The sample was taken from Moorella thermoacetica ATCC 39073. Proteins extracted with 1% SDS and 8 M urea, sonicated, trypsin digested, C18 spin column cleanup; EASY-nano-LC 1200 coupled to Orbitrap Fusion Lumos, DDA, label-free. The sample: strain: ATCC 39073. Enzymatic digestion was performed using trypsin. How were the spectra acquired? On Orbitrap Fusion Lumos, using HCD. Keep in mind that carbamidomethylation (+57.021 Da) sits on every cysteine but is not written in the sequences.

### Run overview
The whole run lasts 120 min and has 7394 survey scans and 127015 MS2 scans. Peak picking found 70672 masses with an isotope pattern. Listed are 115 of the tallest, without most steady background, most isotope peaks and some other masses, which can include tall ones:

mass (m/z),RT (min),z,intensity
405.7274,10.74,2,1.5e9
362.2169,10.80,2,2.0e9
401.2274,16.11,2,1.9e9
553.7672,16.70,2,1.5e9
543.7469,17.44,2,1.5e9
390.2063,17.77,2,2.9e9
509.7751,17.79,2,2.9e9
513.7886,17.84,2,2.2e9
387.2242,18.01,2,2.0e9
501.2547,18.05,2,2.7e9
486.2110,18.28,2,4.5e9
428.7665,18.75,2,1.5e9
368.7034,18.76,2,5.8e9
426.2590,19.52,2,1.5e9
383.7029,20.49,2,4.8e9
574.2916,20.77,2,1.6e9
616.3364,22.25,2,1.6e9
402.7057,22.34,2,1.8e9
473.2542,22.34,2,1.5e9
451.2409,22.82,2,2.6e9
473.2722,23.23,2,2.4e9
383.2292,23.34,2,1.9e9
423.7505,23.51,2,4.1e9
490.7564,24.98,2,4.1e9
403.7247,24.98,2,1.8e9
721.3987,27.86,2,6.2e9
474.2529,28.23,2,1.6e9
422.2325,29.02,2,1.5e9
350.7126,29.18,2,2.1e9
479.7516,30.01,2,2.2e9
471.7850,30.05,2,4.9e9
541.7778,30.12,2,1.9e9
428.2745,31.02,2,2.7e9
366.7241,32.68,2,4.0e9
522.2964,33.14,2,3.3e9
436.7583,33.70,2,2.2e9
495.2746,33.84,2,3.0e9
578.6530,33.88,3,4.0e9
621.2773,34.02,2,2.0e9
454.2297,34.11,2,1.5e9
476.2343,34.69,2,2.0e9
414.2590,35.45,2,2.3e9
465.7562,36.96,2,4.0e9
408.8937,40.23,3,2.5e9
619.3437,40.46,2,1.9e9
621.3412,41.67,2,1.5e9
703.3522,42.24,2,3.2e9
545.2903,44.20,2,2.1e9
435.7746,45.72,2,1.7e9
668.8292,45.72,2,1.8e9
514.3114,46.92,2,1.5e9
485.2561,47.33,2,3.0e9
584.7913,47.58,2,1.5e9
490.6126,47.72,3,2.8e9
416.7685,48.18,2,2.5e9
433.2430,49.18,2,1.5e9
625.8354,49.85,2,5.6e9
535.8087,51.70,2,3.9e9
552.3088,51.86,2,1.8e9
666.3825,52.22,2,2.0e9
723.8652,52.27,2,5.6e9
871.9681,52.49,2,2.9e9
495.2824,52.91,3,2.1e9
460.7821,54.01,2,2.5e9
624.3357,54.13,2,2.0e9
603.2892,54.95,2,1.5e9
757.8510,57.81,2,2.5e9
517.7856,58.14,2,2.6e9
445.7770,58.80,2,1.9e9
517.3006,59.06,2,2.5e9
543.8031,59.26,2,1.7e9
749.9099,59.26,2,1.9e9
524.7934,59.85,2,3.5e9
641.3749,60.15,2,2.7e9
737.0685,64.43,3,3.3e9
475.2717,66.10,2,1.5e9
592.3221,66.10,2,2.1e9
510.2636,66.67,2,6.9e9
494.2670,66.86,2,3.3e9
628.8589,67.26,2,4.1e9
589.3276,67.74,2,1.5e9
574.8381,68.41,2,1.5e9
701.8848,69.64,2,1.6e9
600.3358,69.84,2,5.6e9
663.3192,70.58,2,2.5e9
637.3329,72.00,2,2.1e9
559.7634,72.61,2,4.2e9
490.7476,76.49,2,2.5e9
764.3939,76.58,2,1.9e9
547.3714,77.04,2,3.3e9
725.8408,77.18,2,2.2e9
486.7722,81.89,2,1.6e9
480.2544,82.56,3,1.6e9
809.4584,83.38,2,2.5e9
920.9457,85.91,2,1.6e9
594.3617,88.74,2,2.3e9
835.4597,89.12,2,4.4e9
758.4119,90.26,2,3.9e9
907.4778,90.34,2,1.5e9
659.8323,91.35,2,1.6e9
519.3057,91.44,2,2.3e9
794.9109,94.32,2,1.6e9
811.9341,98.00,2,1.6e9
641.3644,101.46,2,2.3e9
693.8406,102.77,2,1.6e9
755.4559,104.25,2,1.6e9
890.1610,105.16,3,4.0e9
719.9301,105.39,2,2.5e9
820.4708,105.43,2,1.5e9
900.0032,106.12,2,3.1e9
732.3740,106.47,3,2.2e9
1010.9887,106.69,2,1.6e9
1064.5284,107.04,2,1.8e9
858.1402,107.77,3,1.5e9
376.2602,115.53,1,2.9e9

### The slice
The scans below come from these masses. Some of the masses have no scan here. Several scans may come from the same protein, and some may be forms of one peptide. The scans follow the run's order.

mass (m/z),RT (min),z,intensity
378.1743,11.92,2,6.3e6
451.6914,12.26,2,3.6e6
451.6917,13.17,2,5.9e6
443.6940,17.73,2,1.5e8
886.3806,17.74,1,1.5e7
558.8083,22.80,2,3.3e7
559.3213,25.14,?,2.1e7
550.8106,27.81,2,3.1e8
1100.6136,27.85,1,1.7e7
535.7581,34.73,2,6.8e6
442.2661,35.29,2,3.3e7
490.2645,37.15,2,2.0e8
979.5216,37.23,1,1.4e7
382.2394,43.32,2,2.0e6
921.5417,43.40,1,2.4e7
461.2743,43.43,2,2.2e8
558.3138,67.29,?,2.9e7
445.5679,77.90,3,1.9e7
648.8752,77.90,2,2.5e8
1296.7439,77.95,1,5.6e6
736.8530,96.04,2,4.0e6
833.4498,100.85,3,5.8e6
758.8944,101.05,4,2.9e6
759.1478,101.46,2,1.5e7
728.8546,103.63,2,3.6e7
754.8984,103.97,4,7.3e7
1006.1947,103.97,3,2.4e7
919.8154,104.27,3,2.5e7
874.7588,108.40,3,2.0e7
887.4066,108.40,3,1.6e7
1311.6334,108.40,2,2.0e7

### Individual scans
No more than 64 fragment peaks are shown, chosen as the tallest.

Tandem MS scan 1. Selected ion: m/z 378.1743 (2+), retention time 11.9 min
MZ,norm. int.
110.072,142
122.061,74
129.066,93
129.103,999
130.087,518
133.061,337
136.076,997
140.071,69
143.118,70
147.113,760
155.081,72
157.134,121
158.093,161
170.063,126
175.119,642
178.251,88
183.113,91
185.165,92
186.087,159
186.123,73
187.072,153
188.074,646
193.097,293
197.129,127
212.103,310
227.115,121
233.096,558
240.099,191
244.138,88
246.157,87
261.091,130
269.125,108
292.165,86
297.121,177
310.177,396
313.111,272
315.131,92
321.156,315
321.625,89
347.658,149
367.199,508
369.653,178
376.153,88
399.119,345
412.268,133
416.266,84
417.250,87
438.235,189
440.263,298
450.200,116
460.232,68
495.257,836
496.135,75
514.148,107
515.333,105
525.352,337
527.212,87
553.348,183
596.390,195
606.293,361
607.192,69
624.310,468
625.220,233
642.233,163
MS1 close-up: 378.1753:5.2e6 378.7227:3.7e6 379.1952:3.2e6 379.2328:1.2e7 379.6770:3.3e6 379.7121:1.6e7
Putative peptide: MEGAGYK
Posterior probability: 99%
Matched peaks: 147.11 is y1 | 310.18 is y2 | 367.20 is y3 | 438.24 is y4 | 495.26 is y5 | 261.09 is b2 | 129.10 is y1-H2O | 130.09 is y1-NH3 | 292.17 is y2-H2O | 606.29 is y6-H2O | 233.10 is a2 | 186.09 is internal GAG | 315.13 is internal EGAG | 136.08 is imm(Y)

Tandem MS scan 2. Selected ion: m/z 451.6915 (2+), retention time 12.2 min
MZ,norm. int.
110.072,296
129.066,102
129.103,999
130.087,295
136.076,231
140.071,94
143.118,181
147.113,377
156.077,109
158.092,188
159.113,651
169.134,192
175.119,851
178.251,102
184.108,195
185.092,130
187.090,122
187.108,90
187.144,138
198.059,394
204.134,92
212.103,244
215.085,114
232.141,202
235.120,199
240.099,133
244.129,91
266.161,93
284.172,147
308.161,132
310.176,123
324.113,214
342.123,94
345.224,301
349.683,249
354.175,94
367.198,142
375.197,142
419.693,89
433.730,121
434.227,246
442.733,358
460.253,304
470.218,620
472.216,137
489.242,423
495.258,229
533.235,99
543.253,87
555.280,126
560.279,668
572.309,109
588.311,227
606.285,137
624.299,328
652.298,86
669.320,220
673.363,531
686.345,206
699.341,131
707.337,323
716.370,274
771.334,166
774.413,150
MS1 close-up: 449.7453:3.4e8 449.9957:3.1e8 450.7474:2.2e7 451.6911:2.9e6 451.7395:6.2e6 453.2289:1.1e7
Against scan 1, this peptide measures about 147.03 Da heavier. The peaks in common include that scan's y1, y2, y3 and y5.
Putative peptide: MM[+15.9949]EGAGYK
Posterior probability: 80%
Could also be: M[+15.9949]MEGAGYK, 10%
Localization is not certain.
Matched peaks for the first candidate: 147.11 is y1 | 310.18 is y2 | 367.20 is y3 | 495.26 is y5 | 624.30 is y6 | 771.33 is y7 | 129.10 is y1-H2O | 130.09 is y1-NH3 | 606.29 is y6-H2O | 707.34 is y7-CH4SO | 215.09 is b2-CH4SO | 419.69 is parent-CH4SO++ | 136.08 is imm(Y)

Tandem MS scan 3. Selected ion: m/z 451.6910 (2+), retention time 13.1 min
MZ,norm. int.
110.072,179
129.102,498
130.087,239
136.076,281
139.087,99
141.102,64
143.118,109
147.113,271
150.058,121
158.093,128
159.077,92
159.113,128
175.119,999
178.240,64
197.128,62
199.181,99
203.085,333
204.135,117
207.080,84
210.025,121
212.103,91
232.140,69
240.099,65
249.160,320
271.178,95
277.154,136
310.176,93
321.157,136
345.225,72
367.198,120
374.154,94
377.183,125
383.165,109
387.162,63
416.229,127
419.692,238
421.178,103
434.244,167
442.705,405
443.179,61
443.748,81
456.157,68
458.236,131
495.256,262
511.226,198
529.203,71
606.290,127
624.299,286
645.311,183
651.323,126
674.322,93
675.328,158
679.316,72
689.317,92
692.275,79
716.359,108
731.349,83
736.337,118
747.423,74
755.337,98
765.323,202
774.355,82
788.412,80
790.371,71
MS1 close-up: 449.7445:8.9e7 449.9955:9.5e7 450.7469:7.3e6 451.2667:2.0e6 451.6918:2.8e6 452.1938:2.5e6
Relative to scan 1, this peptide measures about 147.03 Da heavier. Shared peaks include that scan's y1, y2, y3 and y5.
Putative peptide: M[+15.9949]MEGAGYK
Posterior probability: 90%
Could also be: MM[+15.9949]EGAGYK, 5%
Localization is not certain.
Matched peaks for the first candidate: 147.11 is y1 | 310.18 is y2 | 367.20 is y3 | 495.26 is y5 | 624.30 is y6 | 755.34 is y7 | 129.10 is y1-H2O | 130.09 is y1-NH3 | 606.29 is y6-H2O | 692.28 is b7-CH4SO | 419.69 is parent-CH4SO++ | 443.18 is parent-NH3++ | 136.08 is imm(Y)

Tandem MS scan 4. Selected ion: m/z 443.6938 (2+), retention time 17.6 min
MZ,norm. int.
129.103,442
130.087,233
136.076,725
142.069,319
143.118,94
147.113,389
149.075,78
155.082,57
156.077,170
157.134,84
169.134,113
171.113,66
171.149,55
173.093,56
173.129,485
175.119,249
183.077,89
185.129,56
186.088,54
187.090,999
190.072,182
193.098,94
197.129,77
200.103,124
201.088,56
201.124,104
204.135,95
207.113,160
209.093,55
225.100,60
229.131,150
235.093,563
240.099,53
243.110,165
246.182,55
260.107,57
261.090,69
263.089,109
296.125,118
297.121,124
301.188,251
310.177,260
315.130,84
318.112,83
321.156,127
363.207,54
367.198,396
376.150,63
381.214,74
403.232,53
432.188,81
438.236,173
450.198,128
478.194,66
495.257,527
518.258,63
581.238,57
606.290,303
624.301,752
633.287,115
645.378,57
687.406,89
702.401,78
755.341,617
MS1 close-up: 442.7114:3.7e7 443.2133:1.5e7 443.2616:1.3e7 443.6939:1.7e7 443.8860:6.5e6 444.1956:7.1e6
Relative to scan 3, this peptide measures about 15.99 Da lighter. Recurring here: that scan's y1, y2, y3, y5, y6 and y7.
Putative peptide: MMEGAGYK
Posterior probability: 99%
Matched peaks: 147.11 is y1 | 310.18 is y2 | 367.20 is y3 | 438.24 is y4 | 495.26 is y5 | 624.30 is y6 | 755.34 is y7 | 263.09 is b2 | 129.10 is y1-H2O | 130.09 is y1-NH3 | 606.29 is y6-H2O | 235.09 is a2 | 186.09 is internal GAG | 261.09 is internal ME | 315.13 is internal EGAG | 318.11 is internal MEG | 136.08 is imm(Y)

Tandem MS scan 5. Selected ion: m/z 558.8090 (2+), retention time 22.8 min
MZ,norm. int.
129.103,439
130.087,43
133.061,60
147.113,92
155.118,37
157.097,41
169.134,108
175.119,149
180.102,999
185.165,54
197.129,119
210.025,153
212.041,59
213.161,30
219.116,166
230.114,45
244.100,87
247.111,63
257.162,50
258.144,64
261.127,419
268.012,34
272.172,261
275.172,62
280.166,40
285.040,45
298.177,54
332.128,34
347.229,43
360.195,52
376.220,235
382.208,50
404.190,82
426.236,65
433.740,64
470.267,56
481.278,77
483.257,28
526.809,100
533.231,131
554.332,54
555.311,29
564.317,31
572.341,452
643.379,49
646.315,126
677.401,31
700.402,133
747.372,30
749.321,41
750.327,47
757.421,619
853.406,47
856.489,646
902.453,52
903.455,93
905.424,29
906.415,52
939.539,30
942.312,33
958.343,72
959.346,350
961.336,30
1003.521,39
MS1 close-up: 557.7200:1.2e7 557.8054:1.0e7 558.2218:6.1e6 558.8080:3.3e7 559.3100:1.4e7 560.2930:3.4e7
Putative peptide: IM[+15.9949]VGGAPVTQK
Posterior probability: 99%
Matched peaks: 147.11 is y1 | 275.17 is y2 | 376.22 is y3 | 572.34 is y5 | 643.38 is y6 | 700.40 is y7 | 757.42 is y8 | 856.49 is y9 | 1003.52 is y10 | 261.13 is b2 | 360.20 is b3 | 129.10 is y1-H2O | 130.09 is y1-NH3 | 257.16 is y2-H2O | 258.14 is y2-NH3 | 554.33 is y5-H2O | 555.31 is y5-NH3 | 197.13 is b2-CH4SO | 481.28 is b6-CH4SO | 677.40 is b8-CH4SO | 526.81 is parent-CH4SO++ | 280.17 is internal PVT-H2O | 298.18 is internal PVT | 426.24 is internal PVTQ

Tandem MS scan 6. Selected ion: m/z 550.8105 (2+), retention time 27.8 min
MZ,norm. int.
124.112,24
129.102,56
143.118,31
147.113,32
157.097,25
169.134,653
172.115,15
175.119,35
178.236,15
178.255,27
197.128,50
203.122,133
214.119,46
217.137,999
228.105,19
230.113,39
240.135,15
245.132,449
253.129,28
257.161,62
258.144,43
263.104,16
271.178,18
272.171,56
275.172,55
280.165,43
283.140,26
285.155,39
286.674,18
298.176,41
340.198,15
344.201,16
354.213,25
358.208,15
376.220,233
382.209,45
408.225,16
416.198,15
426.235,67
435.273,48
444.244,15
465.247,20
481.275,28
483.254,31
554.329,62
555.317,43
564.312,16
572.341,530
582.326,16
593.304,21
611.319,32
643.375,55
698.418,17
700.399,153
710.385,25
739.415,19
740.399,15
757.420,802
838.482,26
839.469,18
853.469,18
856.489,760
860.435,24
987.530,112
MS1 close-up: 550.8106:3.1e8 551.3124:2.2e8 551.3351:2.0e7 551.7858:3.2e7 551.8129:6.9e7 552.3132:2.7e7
Relative to scan 5, this peptide measures about 16.00 Da lighter. The peaks in common include that scan's y1, y2, y3, y5, y6, y7, y8 and y9. Shifted by that mass: that scan's b2 to 245.13, b3 to 344.20, y10 to 987.53.
Putative peptide: IMVGGAPVTQK
Posterior probability: 99%
Matched peaks: 147.11 is y1 | 275.17 is y2 | 376.22 is y3 | 572.34 is y5 | 286.67 is y5++ | 643.38 is y6 | 700.40 is y7 | 757.42 is y8 | 856.49 is y9 | 987.53 is y10 | 245.13 is b2 | 344.20 is b3 | 129.10 is y1-H2O | 257.16 is y2-H2O | 258.14 is y2-NH3 | 358.21 is y3-H2O | 554.33 is y5-H2O | 555.32 is y5-NH3 | 739.42 is y8-H2O | 740.40 is y8-NH3 | 838.48 is y9-H2O | 839.47 is y9-NH3 | 217.14 is a2 | 157.10 is internal VG | 169.13 is internal PV-CO | 197.13 is internal PV | 214.12 is internal VGG | 230.11 is internal TQ | 280.17 is internal PVT-H2O | 283.14 is internal GGAP | 285.16 is internal VGGA | 298.18 is internal PVT | 426.24 is internal PVTQ

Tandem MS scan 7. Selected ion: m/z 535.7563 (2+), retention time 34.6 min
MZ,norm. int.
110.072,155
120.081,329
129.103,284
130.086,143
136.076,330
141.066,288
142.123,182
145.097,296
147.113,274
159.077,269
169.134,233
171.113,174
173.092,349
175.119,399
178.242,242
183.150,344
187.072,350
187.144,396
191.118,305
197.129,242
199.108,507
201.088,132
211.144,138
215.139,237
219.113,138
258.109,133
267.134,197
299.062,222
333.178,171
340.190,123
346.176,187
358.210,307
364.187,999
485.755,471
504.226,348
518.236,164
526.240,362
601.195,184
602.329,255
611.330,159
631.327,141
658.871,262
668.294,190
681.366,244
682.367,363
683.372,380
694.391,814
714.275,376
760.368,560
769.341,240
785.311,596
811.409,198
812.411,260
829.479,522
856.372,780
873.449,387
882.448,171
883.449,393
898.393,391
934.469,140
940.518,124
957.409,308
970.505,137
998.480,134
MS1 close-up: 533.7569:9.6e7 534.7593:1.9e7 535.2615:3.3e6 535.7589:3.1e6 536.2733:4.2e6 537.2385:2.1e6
Putative peptide: LTSTMMQMK
Posterior probability: 90%
Matched peaks: 147.11 is y1 | 668.29 is y5 | 769.34 is y6 | 856.37 is y7 | 215.14 is b2 | 129.10 is y1-H2O | 130.09 is y1-NH3 | 197.13 is b2-H2O | 187.14 is a2

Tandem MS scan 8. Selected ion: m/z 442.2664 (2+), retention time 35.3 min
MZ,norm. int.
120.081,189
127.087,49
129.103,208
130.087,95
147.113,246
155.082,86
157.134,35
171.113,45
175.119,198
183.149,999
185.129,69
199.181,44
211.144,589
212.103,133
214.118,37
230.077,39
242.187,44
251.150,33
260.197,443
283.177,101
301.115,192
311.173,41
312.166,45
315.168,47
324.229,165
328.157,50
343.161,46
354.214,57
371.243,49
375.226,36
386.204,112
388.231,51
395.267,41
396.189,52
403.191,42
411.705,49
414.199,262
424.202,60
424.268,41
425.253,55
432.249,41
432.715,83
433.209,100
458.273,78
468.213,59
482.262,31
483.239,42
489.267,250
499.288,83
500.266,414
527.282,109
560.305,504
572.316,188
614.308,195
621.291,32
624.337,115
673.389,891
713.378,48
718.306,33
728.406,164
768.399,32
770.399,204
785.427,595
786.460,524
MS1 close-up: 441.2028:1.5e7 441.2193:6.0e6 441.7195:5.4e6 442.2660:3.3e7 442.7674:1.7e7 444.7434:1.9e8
Putative peptide: PLLAGGDIK
Posterior probability: 99%
Matched peaks: 147.11 is y1 | 260.20 is y2 | 375.23 is y3 | 432.25 is y4 | 489.27 is y5 | 560.31 is y6 | 673.39 is y7 | 211.14 is b2 | 324.23 is b3 | 395.27 is b4 | 624.34 is b7 | 129.10 is y1-H2O | 130.09 is y1-NH3 | 242.19 is y2-H2O | 183.15 is a2 | 157.13 is internal LA-CO | 185.13 is internal LA | 230.08 is internal GGD | 301.12 is internal AGGD | 343.16 is internal GGDI

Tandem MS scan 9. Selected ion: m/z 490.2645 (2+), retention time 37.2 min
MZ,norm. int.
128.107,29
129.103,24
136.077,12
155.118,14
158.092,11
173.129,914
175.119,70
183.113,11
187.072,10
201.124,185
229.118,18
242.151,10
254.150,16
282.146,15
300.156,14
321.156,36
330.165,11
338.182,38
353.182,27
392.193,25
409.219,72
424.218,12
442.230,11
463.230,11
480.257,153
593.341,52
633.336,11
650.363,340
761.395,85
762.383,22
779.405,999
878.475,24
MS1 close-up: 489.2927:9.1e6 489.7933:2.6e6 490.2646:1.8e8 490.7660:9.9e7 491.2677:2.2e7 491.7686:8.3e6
Putative peptide: TVEGLAAYR
Posterior probability: 99%
Matched peaks: 175.12 is y1 | 338.18 is y2 | 409.22 is y3 | 480.26 is y4 | 593.34 is y5 | 650.36 is y6 | 779.41 is y7 | 878.48 is y8 | 201.12 is b2 | 330.17 is b3 | 158.09 is y1-NH3 | 321.16 is y2-NH3 | 392.19 is y3-NH3 | 463.23 is y4-NH3 | 633.34 is y6-NH3 | 761.40 is y7-H2O | 762.38 is y7-NH3 | 183.11 is b2-H2O | 173.13 is a2 | 187.07 is internal EG | 229.12 is internal VE | 242.15 is internal GLA | 282.15 is internal EGL-H2O | 300.16 is internal EGL | 136.08 is imm(Y)

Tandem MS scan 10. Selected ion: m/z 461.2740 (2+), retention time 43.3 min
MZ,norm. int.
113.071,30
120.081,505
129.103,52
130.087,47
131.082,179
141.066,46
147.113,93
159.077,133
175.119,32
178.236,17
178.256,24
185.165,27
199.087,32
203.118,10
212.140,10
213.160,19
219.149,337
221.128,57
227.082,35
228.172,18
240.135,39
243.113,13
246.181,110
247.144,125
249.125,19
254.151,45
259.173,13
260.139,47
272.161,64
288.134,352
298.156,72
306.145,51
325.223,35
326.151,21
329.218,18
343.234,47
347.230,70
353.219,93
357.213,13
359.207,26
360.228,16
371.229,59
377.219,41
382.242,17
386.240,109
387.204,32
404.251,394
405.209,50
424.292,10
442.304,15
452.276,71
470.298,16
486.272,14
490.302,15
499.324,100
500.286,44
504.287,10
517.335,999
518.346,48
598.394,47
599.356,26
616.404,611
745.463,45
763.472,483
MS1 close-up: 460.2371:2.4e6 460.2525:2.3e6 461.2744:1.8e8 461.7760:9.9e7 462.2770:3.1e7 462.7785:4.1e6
Putative peptide: GTFVIGTVK
Posterior probability: 99%
Matched peaks: 147.11 is y1 | 246.18 is y2 | 347.23 is y3 | 404.25 is y4 | 517.34 is y5 | 259.17 is y5++ | 616.40 is y6 | 763.47 is y7 | 382.24 is y7++ | 159.08 is b2 | 306.15 is b3 | 129.10 is y1-H2O | 130.09 is y1-NH3 | 228.17 is y2-H2O | 329.22 is y3-H2O | 386.24 is y4-H2O | 499.32 is y5-H2O | 598.39 is y6-H2O | 745.46 is y7-H2O | 141.07 is b2-H2O | 288.13 is b3-H2O | 387.20 is b4-H2O | 500.29 is b5-H2O | 131.08 is a2 | 185.17 is internal VI-CO | 213.16 is internal VI | 219.15 is internal FV-CO | 221.13 is internal TF-CO | 247.14 is internal FV | 249.13 is internal TF | 254.15 is internal IGT-H2O | 272.16 is internal IGT | 360.23 is internal FVI | 371.23 is internal VIGT | 120.08 is imm(F)

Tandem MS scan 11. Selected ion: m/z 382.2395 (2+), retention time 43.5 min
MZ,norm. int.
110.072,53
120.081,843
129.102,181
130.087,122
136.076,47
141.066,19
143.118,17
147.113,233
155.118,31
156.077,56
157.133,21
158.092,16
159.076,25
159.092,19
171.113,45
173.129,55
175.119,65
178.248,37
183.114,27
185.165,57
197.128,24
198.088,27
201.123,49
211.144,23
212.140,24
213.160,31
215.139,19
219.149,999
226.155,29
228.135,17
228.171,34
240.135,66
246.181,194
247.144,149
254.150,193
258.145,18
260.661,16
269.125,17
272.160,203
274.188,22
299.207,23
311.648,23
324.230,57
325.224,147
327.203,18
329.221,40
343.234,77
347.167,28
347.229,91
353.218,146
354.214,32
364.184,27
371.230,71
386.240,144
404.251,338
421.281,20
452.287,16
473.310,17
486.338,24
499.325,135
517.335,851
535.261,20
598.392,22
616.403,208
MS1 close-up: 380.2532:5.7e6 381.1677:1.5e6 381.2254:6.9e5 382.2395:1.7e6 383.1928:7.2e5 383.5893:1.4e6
Against scan 10, the neutral mass is about 158.07 Da lighter. Recurring here: scan 10's y1, y2, y3, y4, y5 and y6.
Putative peptide: FVIGTVK
Posterior probability: 99%
Matched peaks: 147.11 is y1 | 246.18 is y2 | 347.23 is y3 | 404.25 is y4 | 517.34 is y5 | 616.40 is y6 | 247.14 is b2 | 129.10 is y1-H2O | 130.09 is y1-NH3 | 228.17 is y2-H2O | 329.22 is y3-H2O | 386.24 is y4-H2O | 499.33 is y5-H2O | 598.39 is y6-H2O | 219.15 is a2 | 141.07 is internal GT-H2O | 143.12 is internal IG-CO | 159.08 is internal GT | 171.11 is internal IG | 173.13 is internal TV-CO | 183.11 is internal TV-H2O | 185.17 is internal VI-CO | 201.12 is internal TV | 213.16 is internal VI | 240.14 is internal GTV-H2O | 254.15 is internal IGT-H2O | 258.15 is internal GTV | 272.16 is internal IGT | 371.23 is internal VIGT | 120.08 is imm(F)

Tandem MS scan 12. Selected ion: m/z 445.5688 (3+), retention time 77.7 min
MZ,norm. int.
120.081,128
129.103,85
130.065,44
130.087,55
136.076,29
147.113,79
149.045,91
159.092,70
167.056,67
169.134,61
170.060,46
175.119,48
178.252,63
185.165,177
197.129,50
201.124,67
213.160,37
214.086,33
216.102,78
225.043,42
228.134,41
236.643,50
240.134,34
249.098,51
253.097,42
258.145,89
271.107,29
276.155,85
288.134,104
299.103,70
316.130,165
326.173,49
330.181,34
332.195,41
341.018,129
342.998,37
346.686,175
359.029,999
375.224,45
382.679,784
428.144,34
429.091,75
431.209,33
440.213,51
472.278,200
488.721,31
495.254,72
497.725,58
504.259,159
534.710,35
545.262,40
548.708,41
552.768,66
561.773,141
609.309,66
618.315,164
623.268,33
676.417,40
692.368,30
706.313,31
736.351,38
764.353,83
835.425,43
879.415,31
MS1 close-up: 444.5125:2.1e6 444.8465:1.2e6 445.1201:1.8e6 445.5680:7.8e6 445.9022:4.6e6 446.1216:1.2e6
Putative peptide: VIDLGIDVPVEK plus a calcium ion in place of two protons (+37.947 Da), site not determined
Posterior probability: 90%
Matched peaks: 147.11 is y1 | 276.16 is y2 | 375.22 is y3 | 472.28 is y4 | 236.64 is y4++ | 504.26 is y9++ | 561.77 is y10++ | 618.32 is y11++ | 213.16 is b2 | 764.35 is b7 | 129.10 is y1-H2O | 130.09 is y1-NH3 | 258.15 is y2-H2O | 706.31 is y6-H2O | 495.25 is y9-H2O++ | 552.77 is y10-H2O++ | 609.31 is y11-H2O++ | 185.17 is a2 | 326.17 is internal PVE

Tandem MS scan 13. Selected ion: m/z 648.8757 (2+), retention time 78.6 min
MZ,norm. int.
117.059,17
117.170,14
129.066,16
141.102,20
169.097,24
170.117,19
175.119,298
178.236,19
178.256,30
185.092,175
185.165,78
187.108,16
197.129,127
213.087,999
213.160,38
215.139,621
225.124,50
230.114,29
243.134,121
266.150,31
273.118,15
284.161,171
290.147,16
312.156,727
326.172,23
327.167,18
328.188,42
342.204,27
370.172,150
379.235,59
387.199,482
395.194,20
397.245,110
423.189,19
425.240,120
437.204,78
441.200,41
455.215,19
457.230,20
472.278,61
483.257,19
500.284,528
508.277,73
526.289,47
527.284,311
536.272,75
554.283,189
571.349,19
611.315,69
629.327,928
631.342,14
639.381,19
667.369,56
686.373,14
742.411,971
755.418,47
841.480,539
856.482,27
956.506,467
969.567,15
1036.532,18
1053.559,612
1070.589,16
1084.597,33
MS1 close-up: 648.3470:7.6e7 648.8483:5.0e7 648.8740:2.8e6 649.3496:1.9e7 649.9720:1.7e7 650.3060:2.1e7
Putative peptide: VIDLGIDVPVEK
Posterior probability: 90%
Matched peaks: 472.28 is y4 | 571.35 is y5 | 686.37 is y6 | 856.48 is y8 | 969.57 is y9 | 1084.60 is y10 | 213.16 is b2 | 328.19 is b3 | 185.17 is a2
Probable co-eluting peptide: ELPDVIEIPDR/2 at m/z 648.35, with 175.12 is y1 | 243.13 is b2 | 290.15 is y2 | 387.20 is y3 | 455.22 is b4 | 500.28 is y4 | 554.28 is b5 | 629.33 is y5 | 667.37 is b6 | 742.41 is y6 | 841.48 is y7 | 956.51 is y8 | 1053.56 is y9

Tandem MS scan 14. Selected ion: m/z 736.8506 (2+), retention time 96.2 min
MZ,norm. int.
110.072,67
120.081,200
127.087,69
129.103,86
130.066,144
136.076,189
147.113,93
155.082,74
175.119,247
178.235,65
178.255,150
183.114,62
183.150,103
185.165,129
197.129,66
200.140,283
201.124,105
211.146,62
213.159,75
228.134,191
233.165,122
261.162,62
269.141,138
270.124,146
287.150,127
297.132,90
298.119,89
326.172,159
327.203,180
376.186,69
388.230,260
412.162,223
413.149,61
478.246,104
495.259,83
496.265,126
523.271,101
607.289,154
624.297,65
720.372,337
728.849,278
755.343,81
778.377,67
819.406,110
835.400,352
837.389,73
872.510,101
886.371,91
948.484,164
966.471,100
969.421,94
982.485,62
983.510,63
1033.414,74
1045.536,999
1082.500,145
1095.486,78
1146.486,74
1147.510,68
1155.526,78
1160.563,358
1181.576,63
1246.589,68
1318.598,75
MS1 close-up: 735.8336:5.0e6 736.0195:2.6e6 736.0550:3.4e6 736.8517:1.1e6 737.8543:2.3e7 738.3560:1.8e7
Compared with scan 3, the neutral mass is about 570.32 Da heavier. The peaks in common include that scan's y1, y5, y6 and y7.
Putative peptide: NLVIM[+15.9949]MMEGAGYK
Posterior probability: 90%
Could also be: NLVIMM[+15.9949]MEGAGYK, 10%
Localization is not certain.
Matched peaks for the first candidate: 147.11 is y1 | 495.26 is y5 | 624.30 is y6 | 755.34 is y7 | 886.37 is y8 | 1033.41 is y9 | 1146.49 is y10 | 228.13 is b2 | 327.20 is b3 | 129.10 is y1-H2O | 969.42 is y9-CH4SO | 1082.50 is y10-CH4SO | 1181.58 is y11-CH4SO | 200.14 is a2 | 136.08 is imm(Y)

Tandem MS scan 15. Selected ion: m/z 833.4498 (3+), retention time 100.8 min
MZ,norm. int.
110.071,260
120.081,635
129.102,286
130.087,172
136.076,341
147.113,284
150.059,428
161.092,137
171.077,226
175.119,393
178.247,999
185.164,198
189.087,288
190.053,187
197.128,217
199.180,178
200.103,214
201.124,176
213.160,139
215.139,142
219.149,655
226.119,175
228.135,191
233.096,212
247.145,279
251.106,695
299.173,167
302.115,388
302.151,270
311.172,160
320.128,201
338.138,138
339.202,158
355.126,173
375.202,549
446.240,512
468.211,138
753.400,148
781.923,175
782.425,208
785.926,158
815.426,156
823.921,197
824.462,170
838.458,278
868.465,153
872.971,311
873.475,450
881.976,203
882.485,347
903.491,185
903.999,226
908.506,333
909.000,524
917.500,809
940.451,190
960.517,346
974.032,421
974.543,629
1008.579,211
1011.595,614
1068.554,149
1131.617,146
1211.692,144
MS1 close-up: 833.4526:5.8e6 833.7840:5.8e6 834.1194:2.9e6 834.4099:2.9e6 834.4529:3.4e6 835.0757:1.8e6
Putative peptide: FVQAVEEHKPQLVGISALLTSTM
Posterior probability: 99%
Matched peaks: 150.06 is y1 | 251.11 is y2 | 338.14 is y3 | 247.15 is b2 | 375.20 is b3 | 446.24 is b4 | 940.45 is b8 | 1068.55 is b9 | 753.40 is b13++ | 781.92 is b14++ | 838.46 is b15++ | 881.98 is b16++ | 917.50 is b17++ | 974.03 is b18++ | 233.10 is y2-H2O | 320.13 is y3-H2O | 904.00 is y17-H2O++ | 872.97 is b16-H2O++ | 873.48 is b16-NH3++ | 908.51 is b17-H2O++ | 909.00 is b17-NH3++ | 219.15 is a2 | 161.09 is internal TS-CO | 171.08 is internal TS-H2O | 185.16 is internal LV-CO | 189.09 is internal TS | 197.13 is internal LT-H2O | 200.10 is internal QA | 201.12 is internal IS | 213.16 is internal LV | 215.14 is internal LT | 226.12 is internal PQ | 228.14 is internal VQ | 299.17 is internal VQA | 339.20 is internal PQL | 110.07 is imm(H) | 120.08 is imm(F) | 782.43 is b14++ iso1 | 882.49 is b16++ iso1

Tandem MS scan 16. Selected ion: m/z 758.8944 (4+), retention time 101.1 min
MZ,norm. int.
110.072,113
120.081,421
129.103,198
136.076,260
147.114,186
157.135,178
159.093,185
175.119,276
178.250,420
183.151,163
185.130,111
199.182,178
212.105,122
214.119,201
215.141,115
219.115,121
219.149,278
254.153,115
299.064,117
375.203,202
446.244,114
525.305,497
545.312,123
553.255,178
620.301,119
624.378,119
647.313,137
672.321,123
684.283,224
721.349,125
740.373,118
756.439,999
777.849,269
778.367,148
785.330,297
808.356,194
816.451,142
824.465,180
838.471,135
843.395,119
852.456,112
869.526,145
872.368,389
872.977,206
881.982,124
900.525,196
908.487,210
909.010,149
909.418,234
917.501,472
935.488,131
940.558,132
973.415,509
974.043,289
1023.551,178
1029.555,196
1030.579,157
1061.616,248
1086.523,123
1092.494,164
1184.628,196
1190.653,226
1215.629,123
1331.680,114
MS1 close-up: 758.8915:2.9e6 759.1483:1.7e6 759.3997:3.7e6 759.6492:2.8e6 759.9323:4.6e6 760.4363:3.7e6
Relative to scan 15, the neutral mass is about 534.22 Da heavier. The peaks in common include that scan's b3, b4, b15++, b16++, b17++ and b18++. Moved by the same mass: scan 15's y1 to 684.28 (y5 here), y2 to 785.33 (y6 here), y3 to 872.37 (y7 here).
Putative peptide: FVQAVEEHKPQLVGISALLTSTMMQM[+15.9949]K
Posterior probability: 55%
Could also be: FVQAVEEHKPQLVGISALLTSTMM[+15.9949]QMK, 35%
Localization is not certain.
Matched peaks for the first candidate: 147.11 is y1 | 553.26 is y4 | 684.28 is y5 | 785.33 is y6 | 872.37 is y7 | 973.42 is y8 | 375.20 is b3 | 446.24 is b4 | 545.31 is b5 | 838.47 is b15++ | 881.98 is b16++ | 917.50 is b17++ | 974.04 is b18++ | 1030.58 is b19++ | 129.10 is y1-H2O | 909.42 is y8-CH4SO | 872.98 is b16-H2O++ | 908.49 is b17-H2O++ | 219.15 is a2 | 110.07 is imm(H) | 120.08 is imm(F)

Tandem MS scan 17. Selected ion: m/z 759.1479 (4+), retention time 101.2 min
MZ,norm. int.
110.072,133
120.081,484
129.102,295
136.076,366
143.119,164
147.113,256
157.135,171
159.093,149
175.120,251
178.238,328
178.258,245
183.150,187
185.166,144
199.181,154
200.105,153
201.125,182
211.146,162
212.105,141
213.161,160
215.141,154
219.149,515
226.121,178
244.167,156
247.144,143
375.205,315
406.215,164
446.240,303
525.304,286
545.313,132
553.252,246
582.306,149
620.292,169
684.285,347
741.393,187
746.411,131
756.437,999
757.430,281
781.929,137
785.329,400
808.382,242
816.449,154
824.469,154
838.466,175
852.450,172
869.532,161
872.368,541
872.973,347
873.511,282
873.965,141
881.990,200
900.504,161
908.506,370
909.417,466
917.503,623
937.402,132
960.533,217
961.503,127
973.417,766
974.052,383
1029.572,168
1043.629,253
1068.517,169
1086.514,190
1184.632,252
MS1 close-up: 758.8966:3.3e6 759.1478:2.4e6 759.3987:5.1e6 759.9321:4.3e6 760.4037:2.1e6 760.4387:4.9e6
Putative peptide: FVQAVEEHKPQLVGISALLTSTMM[+15.9949]QMK selected as M+1
Posterior probability: 75%
Could also be: FVQAVEEHKPQLVGISALLTSTMMQM[+15.9949]K selected as M+1, 15%; FVQAVEEHKPQLVGISALLTSTM[+15.9949]MQMK selected as M+1, 5%
Localization is not certain.
Matched peaks for the first candidate: 147.11 is y1 | 406.22 is y3 | 553.25 is y4 | 684.29 is y5 | 785.33 is y6 | 872.37 is y7 | 973.42 is y8 | 1086.51 is y9 | 247.14 is b2 | 375.21 is b3 | 446.24 is b4 | 545.31 is b5 | 781.93 is b14++ | 838.47 is b15++ | 881.99 is b16++ | 917.50 is b17++ | 974.05 is b18++ | 129.10 is y1-H2O | 620.29 is y5-CH4SO | 909.42 is y8-CH4SO | 872.97 is b16-H2O++ | 908.51 is b17-H2O++ | 219.15 is a2 | 185.17 is internal LV-CO | 200.11 is internal QA | 201.13 is internal IS | 213.16 is internal LV | 215.14 is internal LT | 226.12 is internal PQ | 110.07 is imm(H) | 120.08 is imm(F)

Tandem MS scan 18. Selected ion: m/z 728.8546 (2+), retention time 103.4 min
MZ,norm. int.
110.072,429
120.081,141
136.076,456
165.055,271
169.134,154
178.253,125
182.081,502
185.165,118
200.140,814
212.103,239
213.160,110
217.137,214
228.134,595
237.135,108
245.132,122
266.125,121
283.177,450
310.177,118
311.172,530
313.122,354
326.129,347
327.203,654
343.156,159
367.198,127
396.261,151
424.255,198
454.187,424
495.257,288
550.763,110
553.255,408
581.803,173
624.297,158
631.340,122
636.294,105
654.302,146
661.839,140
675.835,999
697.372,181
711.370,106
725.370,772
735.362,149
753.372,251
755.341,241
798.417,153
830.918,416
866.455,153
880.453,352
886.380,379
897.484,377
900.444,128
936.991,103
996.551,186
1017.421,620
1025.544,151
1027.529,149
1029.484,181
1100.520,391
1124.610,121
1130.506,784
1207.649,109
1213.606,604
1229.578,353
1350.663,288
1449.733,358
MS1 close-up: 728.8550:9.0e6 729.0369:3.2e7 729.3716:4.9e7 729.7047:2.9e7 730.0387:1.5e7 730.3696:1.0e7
Against scan 14, this peptide measures about 15.99 Da lighter. Shared peaks include scan 14's b2, b3, y5, y6, y7 and y8. Shifted by that mass: scan 14's y9 to 1017.42, y10 to 1130.51.
Putative peptide: NLVIMMMEGAGYK
Posterior probability: 99%
Matched peaks: 310.18 is y2 | 367.20 is y3 | 495.26 is y5 | 624.30 is y6 | 755.34 is y7 | 886.38 is y8 | 1017.42 is y9 | 1130.51 is y10 | 1229.58 is y11 | 228.13 is b2 | 327.20 is b3 | 200.14 is a2 | 136.08 is imm(Y)

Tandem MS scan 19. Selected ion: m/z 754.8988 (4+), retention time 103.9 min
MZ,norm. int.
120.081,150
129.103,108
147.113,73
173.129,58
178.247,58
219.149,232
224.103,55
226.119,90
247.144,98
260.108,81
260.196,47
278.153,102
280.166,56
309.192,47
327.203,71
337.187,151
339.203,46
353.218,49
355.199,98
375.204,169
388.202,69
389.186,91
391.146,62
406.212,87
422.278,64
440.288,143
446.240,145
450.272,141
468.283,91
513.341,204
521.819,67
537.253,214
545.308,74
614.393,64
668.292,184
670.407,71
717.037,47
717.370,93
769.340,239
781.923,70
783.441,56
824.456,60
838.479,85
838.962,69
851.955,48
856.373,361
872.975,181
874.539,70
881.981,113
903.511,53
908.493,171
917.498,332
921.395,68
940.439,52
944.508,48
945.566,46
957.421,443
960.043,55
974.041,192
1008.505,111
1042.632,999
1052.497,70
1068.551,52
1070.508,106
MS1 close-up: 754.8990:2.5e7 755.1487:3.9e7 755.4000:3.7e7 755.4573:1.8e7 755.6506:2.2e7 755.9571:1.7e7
Against scan 15, the neutral mass is about 518.24 Da heavier. Shared peaks include that scan's b2, b3, b4, b9, b14++, b16++, b17++ and b18++. Shifted by that mass: that scan's y1 to 668.29 (y5 here), y2 to 769.34 (y6 here), y3 to 856.37 (y7 here).
Putative peptide: FVQAVEEHKPQLVGISALLTSTMMQMK
Posterior probability: 99%
Matched peaks: 147.11 is y1 | 278.15 is y2 | 406.21 is y3 | 537.25 is y4 | 668.29 is y5 | 769.34 is y6 | 856.37 is y7 | 957.42 is y8 | 1070.51 is y9 | 247.14 is b2 | 375.20 is b3 | 446.24 is b4 | 545.31 is b5 | 1068.55 is b9 | 781.92 is b14++ | 881.98 is b16++ | 917.50 is b17++ | 974.04 is b18++ | 129.10 is y1-H2O | 388.20 is y3-H2O | 389.19 is y3-NH3 | 1052.50 is y9-H2O | 872.98 is b16-H2O++ | 908.49 is b17-H2O++ | 219.15 is a2 | 226.12 is internal PQ | 260.11 is internal MQ | 339.20 is internal PQL | 391.15 is internal MMQ | 120.08 is imm(F)
Probable co-eluting peptide: IGPSLPAFLTPGVLK/2 at m/z 755.46, with 260.20 is y2 | 355.20 is b4 | 468.28 is b5 | 513.34 is y5 | 783.44 is b8 | 874.54 is y8 | 1042.63 is y10

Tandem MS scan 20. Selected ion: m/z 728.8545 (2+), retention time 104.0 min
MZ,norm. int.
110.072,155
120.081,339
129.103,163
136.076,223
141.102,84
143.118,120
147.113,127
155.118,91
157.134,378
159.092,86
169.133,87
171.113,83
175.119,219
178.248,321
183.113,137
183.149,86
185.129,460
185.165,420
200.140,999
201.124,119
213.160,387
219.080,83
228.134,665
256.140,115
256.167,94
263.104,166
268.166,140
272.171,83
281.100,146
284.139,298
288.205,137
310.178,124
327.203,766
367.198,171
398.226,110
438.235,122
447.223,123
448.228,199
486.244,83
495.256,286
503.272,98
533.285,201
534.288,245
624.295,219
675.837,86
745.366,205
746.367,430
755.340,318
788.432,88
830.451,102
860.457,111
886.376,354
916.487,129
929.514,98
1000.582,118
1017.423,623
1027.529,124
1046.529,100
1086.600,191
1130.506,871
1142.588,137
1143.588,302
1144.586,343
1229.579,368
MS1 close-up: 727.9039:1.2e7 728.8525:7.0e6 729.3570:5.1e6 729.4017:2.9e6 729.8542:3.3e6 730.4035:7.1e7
Same precursor as scan 18. Recurring here: that scan's y3, y5, y6, y7, y8, y9, y10 and y11.
Putative peptide: NLVIMMMEGAGYK
Posterior probability: 99%
Matched peaks: 147.11 is y1 | 310.18 is y2 | 367.20 is y3 | 438.24 is y4 | 495.26 is y5 | 624.30 is y6 | 755.34 is y7 | 886.38 is y8 | 1017.42 is y9 | 1130.51 is y10 | 1229.58 is y11 | 228.13 is b2 | 327.20 is b3 | 129.10 is y1-H2O | 200.14 is a2 | 185.17 is internal LV-CO | 213.16 is internal LV | 136.08 is imm(Y)

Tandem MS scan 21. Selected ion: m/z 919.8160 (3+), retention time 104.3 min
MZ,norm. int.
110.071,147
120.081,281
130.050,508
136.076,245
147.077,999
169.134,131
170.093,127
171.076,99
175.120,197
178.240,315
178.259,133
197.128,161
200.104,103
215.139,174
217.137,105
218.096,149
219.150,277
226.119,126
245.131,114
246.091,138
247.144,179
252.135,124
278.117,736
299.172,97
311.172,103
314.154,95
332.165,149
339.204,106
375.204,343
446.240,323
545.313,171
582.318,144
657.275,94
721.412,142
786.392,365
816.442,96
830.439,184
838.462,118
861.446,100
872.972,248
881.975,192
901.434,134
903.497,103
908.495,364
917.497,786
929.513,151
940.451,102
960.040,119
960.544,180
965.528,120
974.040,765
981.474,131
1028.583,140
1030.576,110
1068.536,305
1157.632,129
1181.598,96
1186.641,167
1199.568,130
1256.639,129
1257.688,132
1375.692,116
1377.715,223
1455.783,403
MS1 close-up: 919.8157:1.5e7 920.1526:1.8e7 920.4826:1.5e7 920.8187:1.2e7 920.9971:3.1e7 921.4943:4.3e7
Relative to scan 15, this peptide measures about 259.10 Da heavier. Shared peaks include that scan's b2, b3, b4, b8, b15++, b16++, b17++ and b18++.
Putative peptide: FVQAVEEHKPQLVGISALLTSTMMQ
Posterior probability: 99%
Matched peaks: 147.08 is y1 | 278.12 is y2 | 247.14 is b2 | 375.20 is b3 | 446.24 is b4 | 545.31 is b5 | 940.45 is b8 | 838.46 is b15++ | 881.98 is b16++ | 917.50 is b17++ | 974.04 is b18++ | 1030.58 is b19++ | 130.05 is y1-NH3 | 872.97 is b16-H2O++ | 908.50 is b17-H2O++ | 965.53 is b18-NH3++ | 219.15 is a2 | 197.13 is internal LT-H2O | 200.10 is internal QA | 215.14 is internal LT | 226.12 is internal PQ | 299.17 is internal VQA | 339.20 is internal PQL | 110.07 is imm(H) | 120.08 is imm(F)

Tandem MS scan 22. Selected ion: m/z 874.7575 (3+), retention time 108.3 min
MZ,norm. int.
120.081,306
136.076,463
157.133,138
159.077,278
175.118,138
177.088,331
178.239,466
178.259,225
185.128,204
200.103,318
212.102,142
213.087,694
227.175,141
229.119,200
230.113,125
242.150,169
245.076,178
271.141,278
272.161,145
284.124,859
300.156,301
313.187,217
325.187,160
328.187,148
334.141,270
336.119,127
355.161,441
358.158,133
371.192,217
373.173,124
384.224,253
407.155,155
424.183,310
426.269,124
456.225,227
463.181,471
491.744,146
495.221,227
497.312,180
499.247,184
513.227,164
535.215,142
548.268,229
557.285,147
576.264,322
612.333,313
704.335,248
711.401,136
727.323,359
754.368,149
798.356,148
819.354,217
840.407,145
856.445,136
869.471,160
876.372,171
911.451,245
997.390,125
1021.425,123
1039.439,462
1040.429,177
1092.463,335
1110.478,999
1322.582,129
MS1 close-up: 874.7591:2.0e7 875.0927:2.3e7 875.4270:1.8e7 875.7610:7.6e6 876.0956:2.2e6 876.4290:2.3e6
Putative peptide: FADEIGADGYAPDAASAVDLAAQLLAS
Posterior probability: 90%
Matched peaks: 177.09 is y2 | 334.14 is b3 | 463.18 is b4 | 576.26 is b5 | 819.35 is b8 | 876.37 is b9 | 1039.44 is b10 | 1110.48 is b11 | 159.08 is y2-H2O | 272.16 is y3-H2O | 1021.43 is b10-H2O | 1092.46 is b11-H2O | 212.10 is internal AAS-H2O | 230.11 is internal AAS | 242.15 is internal IGA | 271.14 is internal AAQ | 284.12 is internal APD | 300.16 is internal EIG | 313.19 is internal AQL | 328.19 is internal VDL | 336.12 is internal DGY | 355.16 is internal APDA | 371.19 is internal EIGA | 373.17 is internal SAVD | 384.22 is internal LAAQ | 407.16 is internal ADGY | 426.27 is internal AQLL | 120.08 is imm(F) | 136.08 is imm(Y)

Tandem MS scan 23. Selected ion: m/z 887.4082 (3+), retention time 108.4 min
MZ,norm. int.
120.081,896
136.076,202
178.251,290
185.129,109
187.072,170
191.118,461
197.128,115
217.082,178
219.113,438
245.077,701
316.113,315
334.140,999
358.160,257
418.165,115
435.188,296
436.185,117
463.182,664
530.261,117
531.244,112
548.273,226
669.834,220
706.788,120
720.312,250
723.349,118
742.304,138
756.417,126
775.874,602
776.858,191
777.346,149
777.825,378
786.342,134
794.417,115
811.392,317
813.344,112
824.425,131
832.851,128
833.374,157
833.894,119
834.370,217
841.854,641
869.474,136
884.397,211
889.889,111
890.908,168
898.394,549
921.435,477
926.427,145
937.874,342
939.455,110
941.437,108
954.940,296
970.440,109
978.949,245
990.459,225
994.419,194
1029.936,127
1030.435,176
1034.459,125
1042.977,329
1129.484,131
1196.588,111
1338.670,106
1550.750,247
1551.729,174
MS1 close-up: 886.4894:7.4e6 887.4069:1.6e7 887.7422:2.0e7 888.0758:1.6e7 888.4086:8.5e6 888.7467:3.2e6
Putative peptide: FADEIGADGYAPDAASAVDLAAQLLAS with a calcium ion in place of two protons (+37.947 Da); the site is not settled
Posterior probability: 40%
Matched peaks: 939.46 is y9 | 1196.59 is y12 | 1338.67 is y14 | 1550.75 is y16 | 219.11 is b2 | 334.14 is b3 | 463.18 is b4 | 921.44 is y9-H2O | 191.12 is a2 | 435.19 is a4 | 316.11 is internal ADE | 358.16 is internal DEI | 120.08 is imm(F) | 136.08 is imm(Y)

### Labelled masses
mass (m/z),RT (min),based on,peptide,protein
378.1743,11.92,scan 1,MEGAGYK,"Corrinoid methyltransferase, Methanosarcina species (Q2RGN1)"
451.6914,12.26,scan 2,MM[+15.9949]EGAGYK (site uncertain),"Corrinoid methyltransferase, Methanosarcina species (Q2RGN1)"
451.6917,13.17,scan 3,M[+15.9949]MEGAGYK (site uncertain),"Corrinoid methyltransferase, Methanosarcina species (Q2RGN1)"
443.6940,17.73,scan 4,MMEGAGYK,"Corrinoid methyltransferase, Methanosarcina species (Q2RGN1)"
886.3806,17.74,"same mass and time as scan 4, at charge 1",MMEGAGYK,"Corrinoid methyltransferase, Methanosarcina species (Q2RGN1)"
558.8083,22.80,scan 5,IM[+15.9949]VGGAPVTQK,"Corrinoid methyltransferase, Methanosarcina species (Q2RGN1)"
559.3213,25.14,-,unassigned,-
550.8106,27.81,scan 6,IMVGGAPVTQK,"Corrinoid methyltransferase, Methanosarcina species (Q2RGN1)"
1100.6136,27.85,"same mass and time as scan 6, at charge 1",IMVGGAPVTQK,"Corrinoid methyltransferase, Methanosarcina species (Q2RGN1)"
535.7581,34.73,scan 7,LTSTMMQMK,"Corrinoid methyltransferase, Methanosarcina species (Q2RGN1)"
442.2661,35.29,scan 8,PLLAGGDIK,"Corrinoid methyltransferase, Methanosarcina species (Q2RGN1)"
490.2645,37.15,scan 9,TVEGLAAYR,"Corrinoid methyltransferase, Methanosarcina species (Q2RGN1)"
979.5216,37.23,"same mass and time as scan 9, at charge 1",TVEGLAAYR,"Corrinoid methyltransferase, Methanosarcina species (Q2RGN1)"
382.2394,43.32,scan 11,FVIGTVK,"Corrinoid methyltransferase, Methanosarcina species (Q2RGN1)"
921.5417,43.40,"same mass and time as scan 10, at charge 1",GTFVIGTVK,"Corrinoid methyltransferase, Methanosarcina species (Q2RGN1)"
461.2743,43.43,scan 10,GTFVIGTVK,"Corrinoid methyltransferase, Methanosarcina species (Q2RGN1)"
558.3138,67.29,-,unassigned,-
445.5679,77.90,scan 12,VIDLGIDVPVEK + a calcium ion in place of two protons (+37.947 Da) (site open),"Corrinoid methyltransferase, Methanosarcina species (Q2RGN1)"
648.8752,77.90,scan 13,VIDLGIDVPVEK,"Corrinoid methyltransferase, Methanosarcina species (Q2RGN1)"
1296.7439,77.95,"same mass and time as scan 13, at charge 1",VIDLGIDVPVEK,"Corrinoid methyltransferase, Methanosarcina species (Q2RGN1)"
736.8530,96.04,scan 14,NLVIM[+15.9949]MMEGAGYK (site uncertain),"Corrinoid methyltransferase, Methanosarcina species (Q2RGN1)"
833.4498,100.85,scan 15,FVQAVEEHKPQLVGISALLTSTM,"Corrinoid methyltransferase, Methanosarcina species (Q2RGN1)"
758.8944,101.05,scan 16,FVQAVEEHKPQLVGISALLTSTMMQM[+15.9949]K (site uncertain),"Corrinoid methyltransferase, Methanosarcina species (Q2RGN1)"
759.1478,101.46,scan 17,FVQAVEEHKPQLVGISALLTSTMM[+15.9949]QMK selected as M+1 (site uncertain),"Corrinoid methyltransferase, Methanosarcina species (Q2RGN1)"
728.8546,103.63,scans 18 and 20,NLVIMMMEGAGYK,"Corrinoid methyltransferase, Methanosarcina species (Q2RGN1)"
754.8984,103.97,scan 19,FVQAVEEHKPQLVGISALLTSTMMQMK,"Corrinoid methyltransferase, Methanosarcina species (Q2RGN1)"
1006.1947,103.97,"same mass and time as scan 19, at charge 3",FVQAVEEHKPQLVGISALLTSTMMQMK,"Corrinoid methyltransferase, Methanosarcina species (Q2RGN1)"
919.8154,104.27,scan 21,FVQAVEEHKPQLVGISALLTSTMMQ,"Corrinoid methyltransferase, Methanosarcina species (Q2RGN1)"
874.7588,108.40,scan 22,FADEIGADGYAPDAASAVDLAAQLLAS,"Corrinoid methyltransferase, Methanosarcina species (Q2RGN1)"
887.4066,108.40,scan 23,FADEIGADGYAPDAASAVDLAAQLLAS with a calcium ion in place of two protons (+37.947 Da); the site is not settled (only a guess),"Corrinoid methyltransferase, Methanosarcina species (Q2RGN1), if the peptide is right"
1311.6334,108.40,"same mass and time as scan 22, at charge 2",FADEIGADGYAPDAASAVDLAAQLLAS,"Corrinoid methyltransferase, Methanosarcina species (Q2RGN1)"

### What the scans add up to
- Scans 1, 2, 3, 4, 5, 6, 7, 8, 9, 10, 11, 12, 13, 14, 15, 16, 17, 18, 19, 20, 21 and 22: 14 peptides of Corrinoid methyltransferase, Methanosarcina species (Moth_2116, Q2RGN1). These scans cover residues 78-86, 89-97, 106-157, 159-167 and 172-209 of its 209 residues. Scan 23 may belong here too.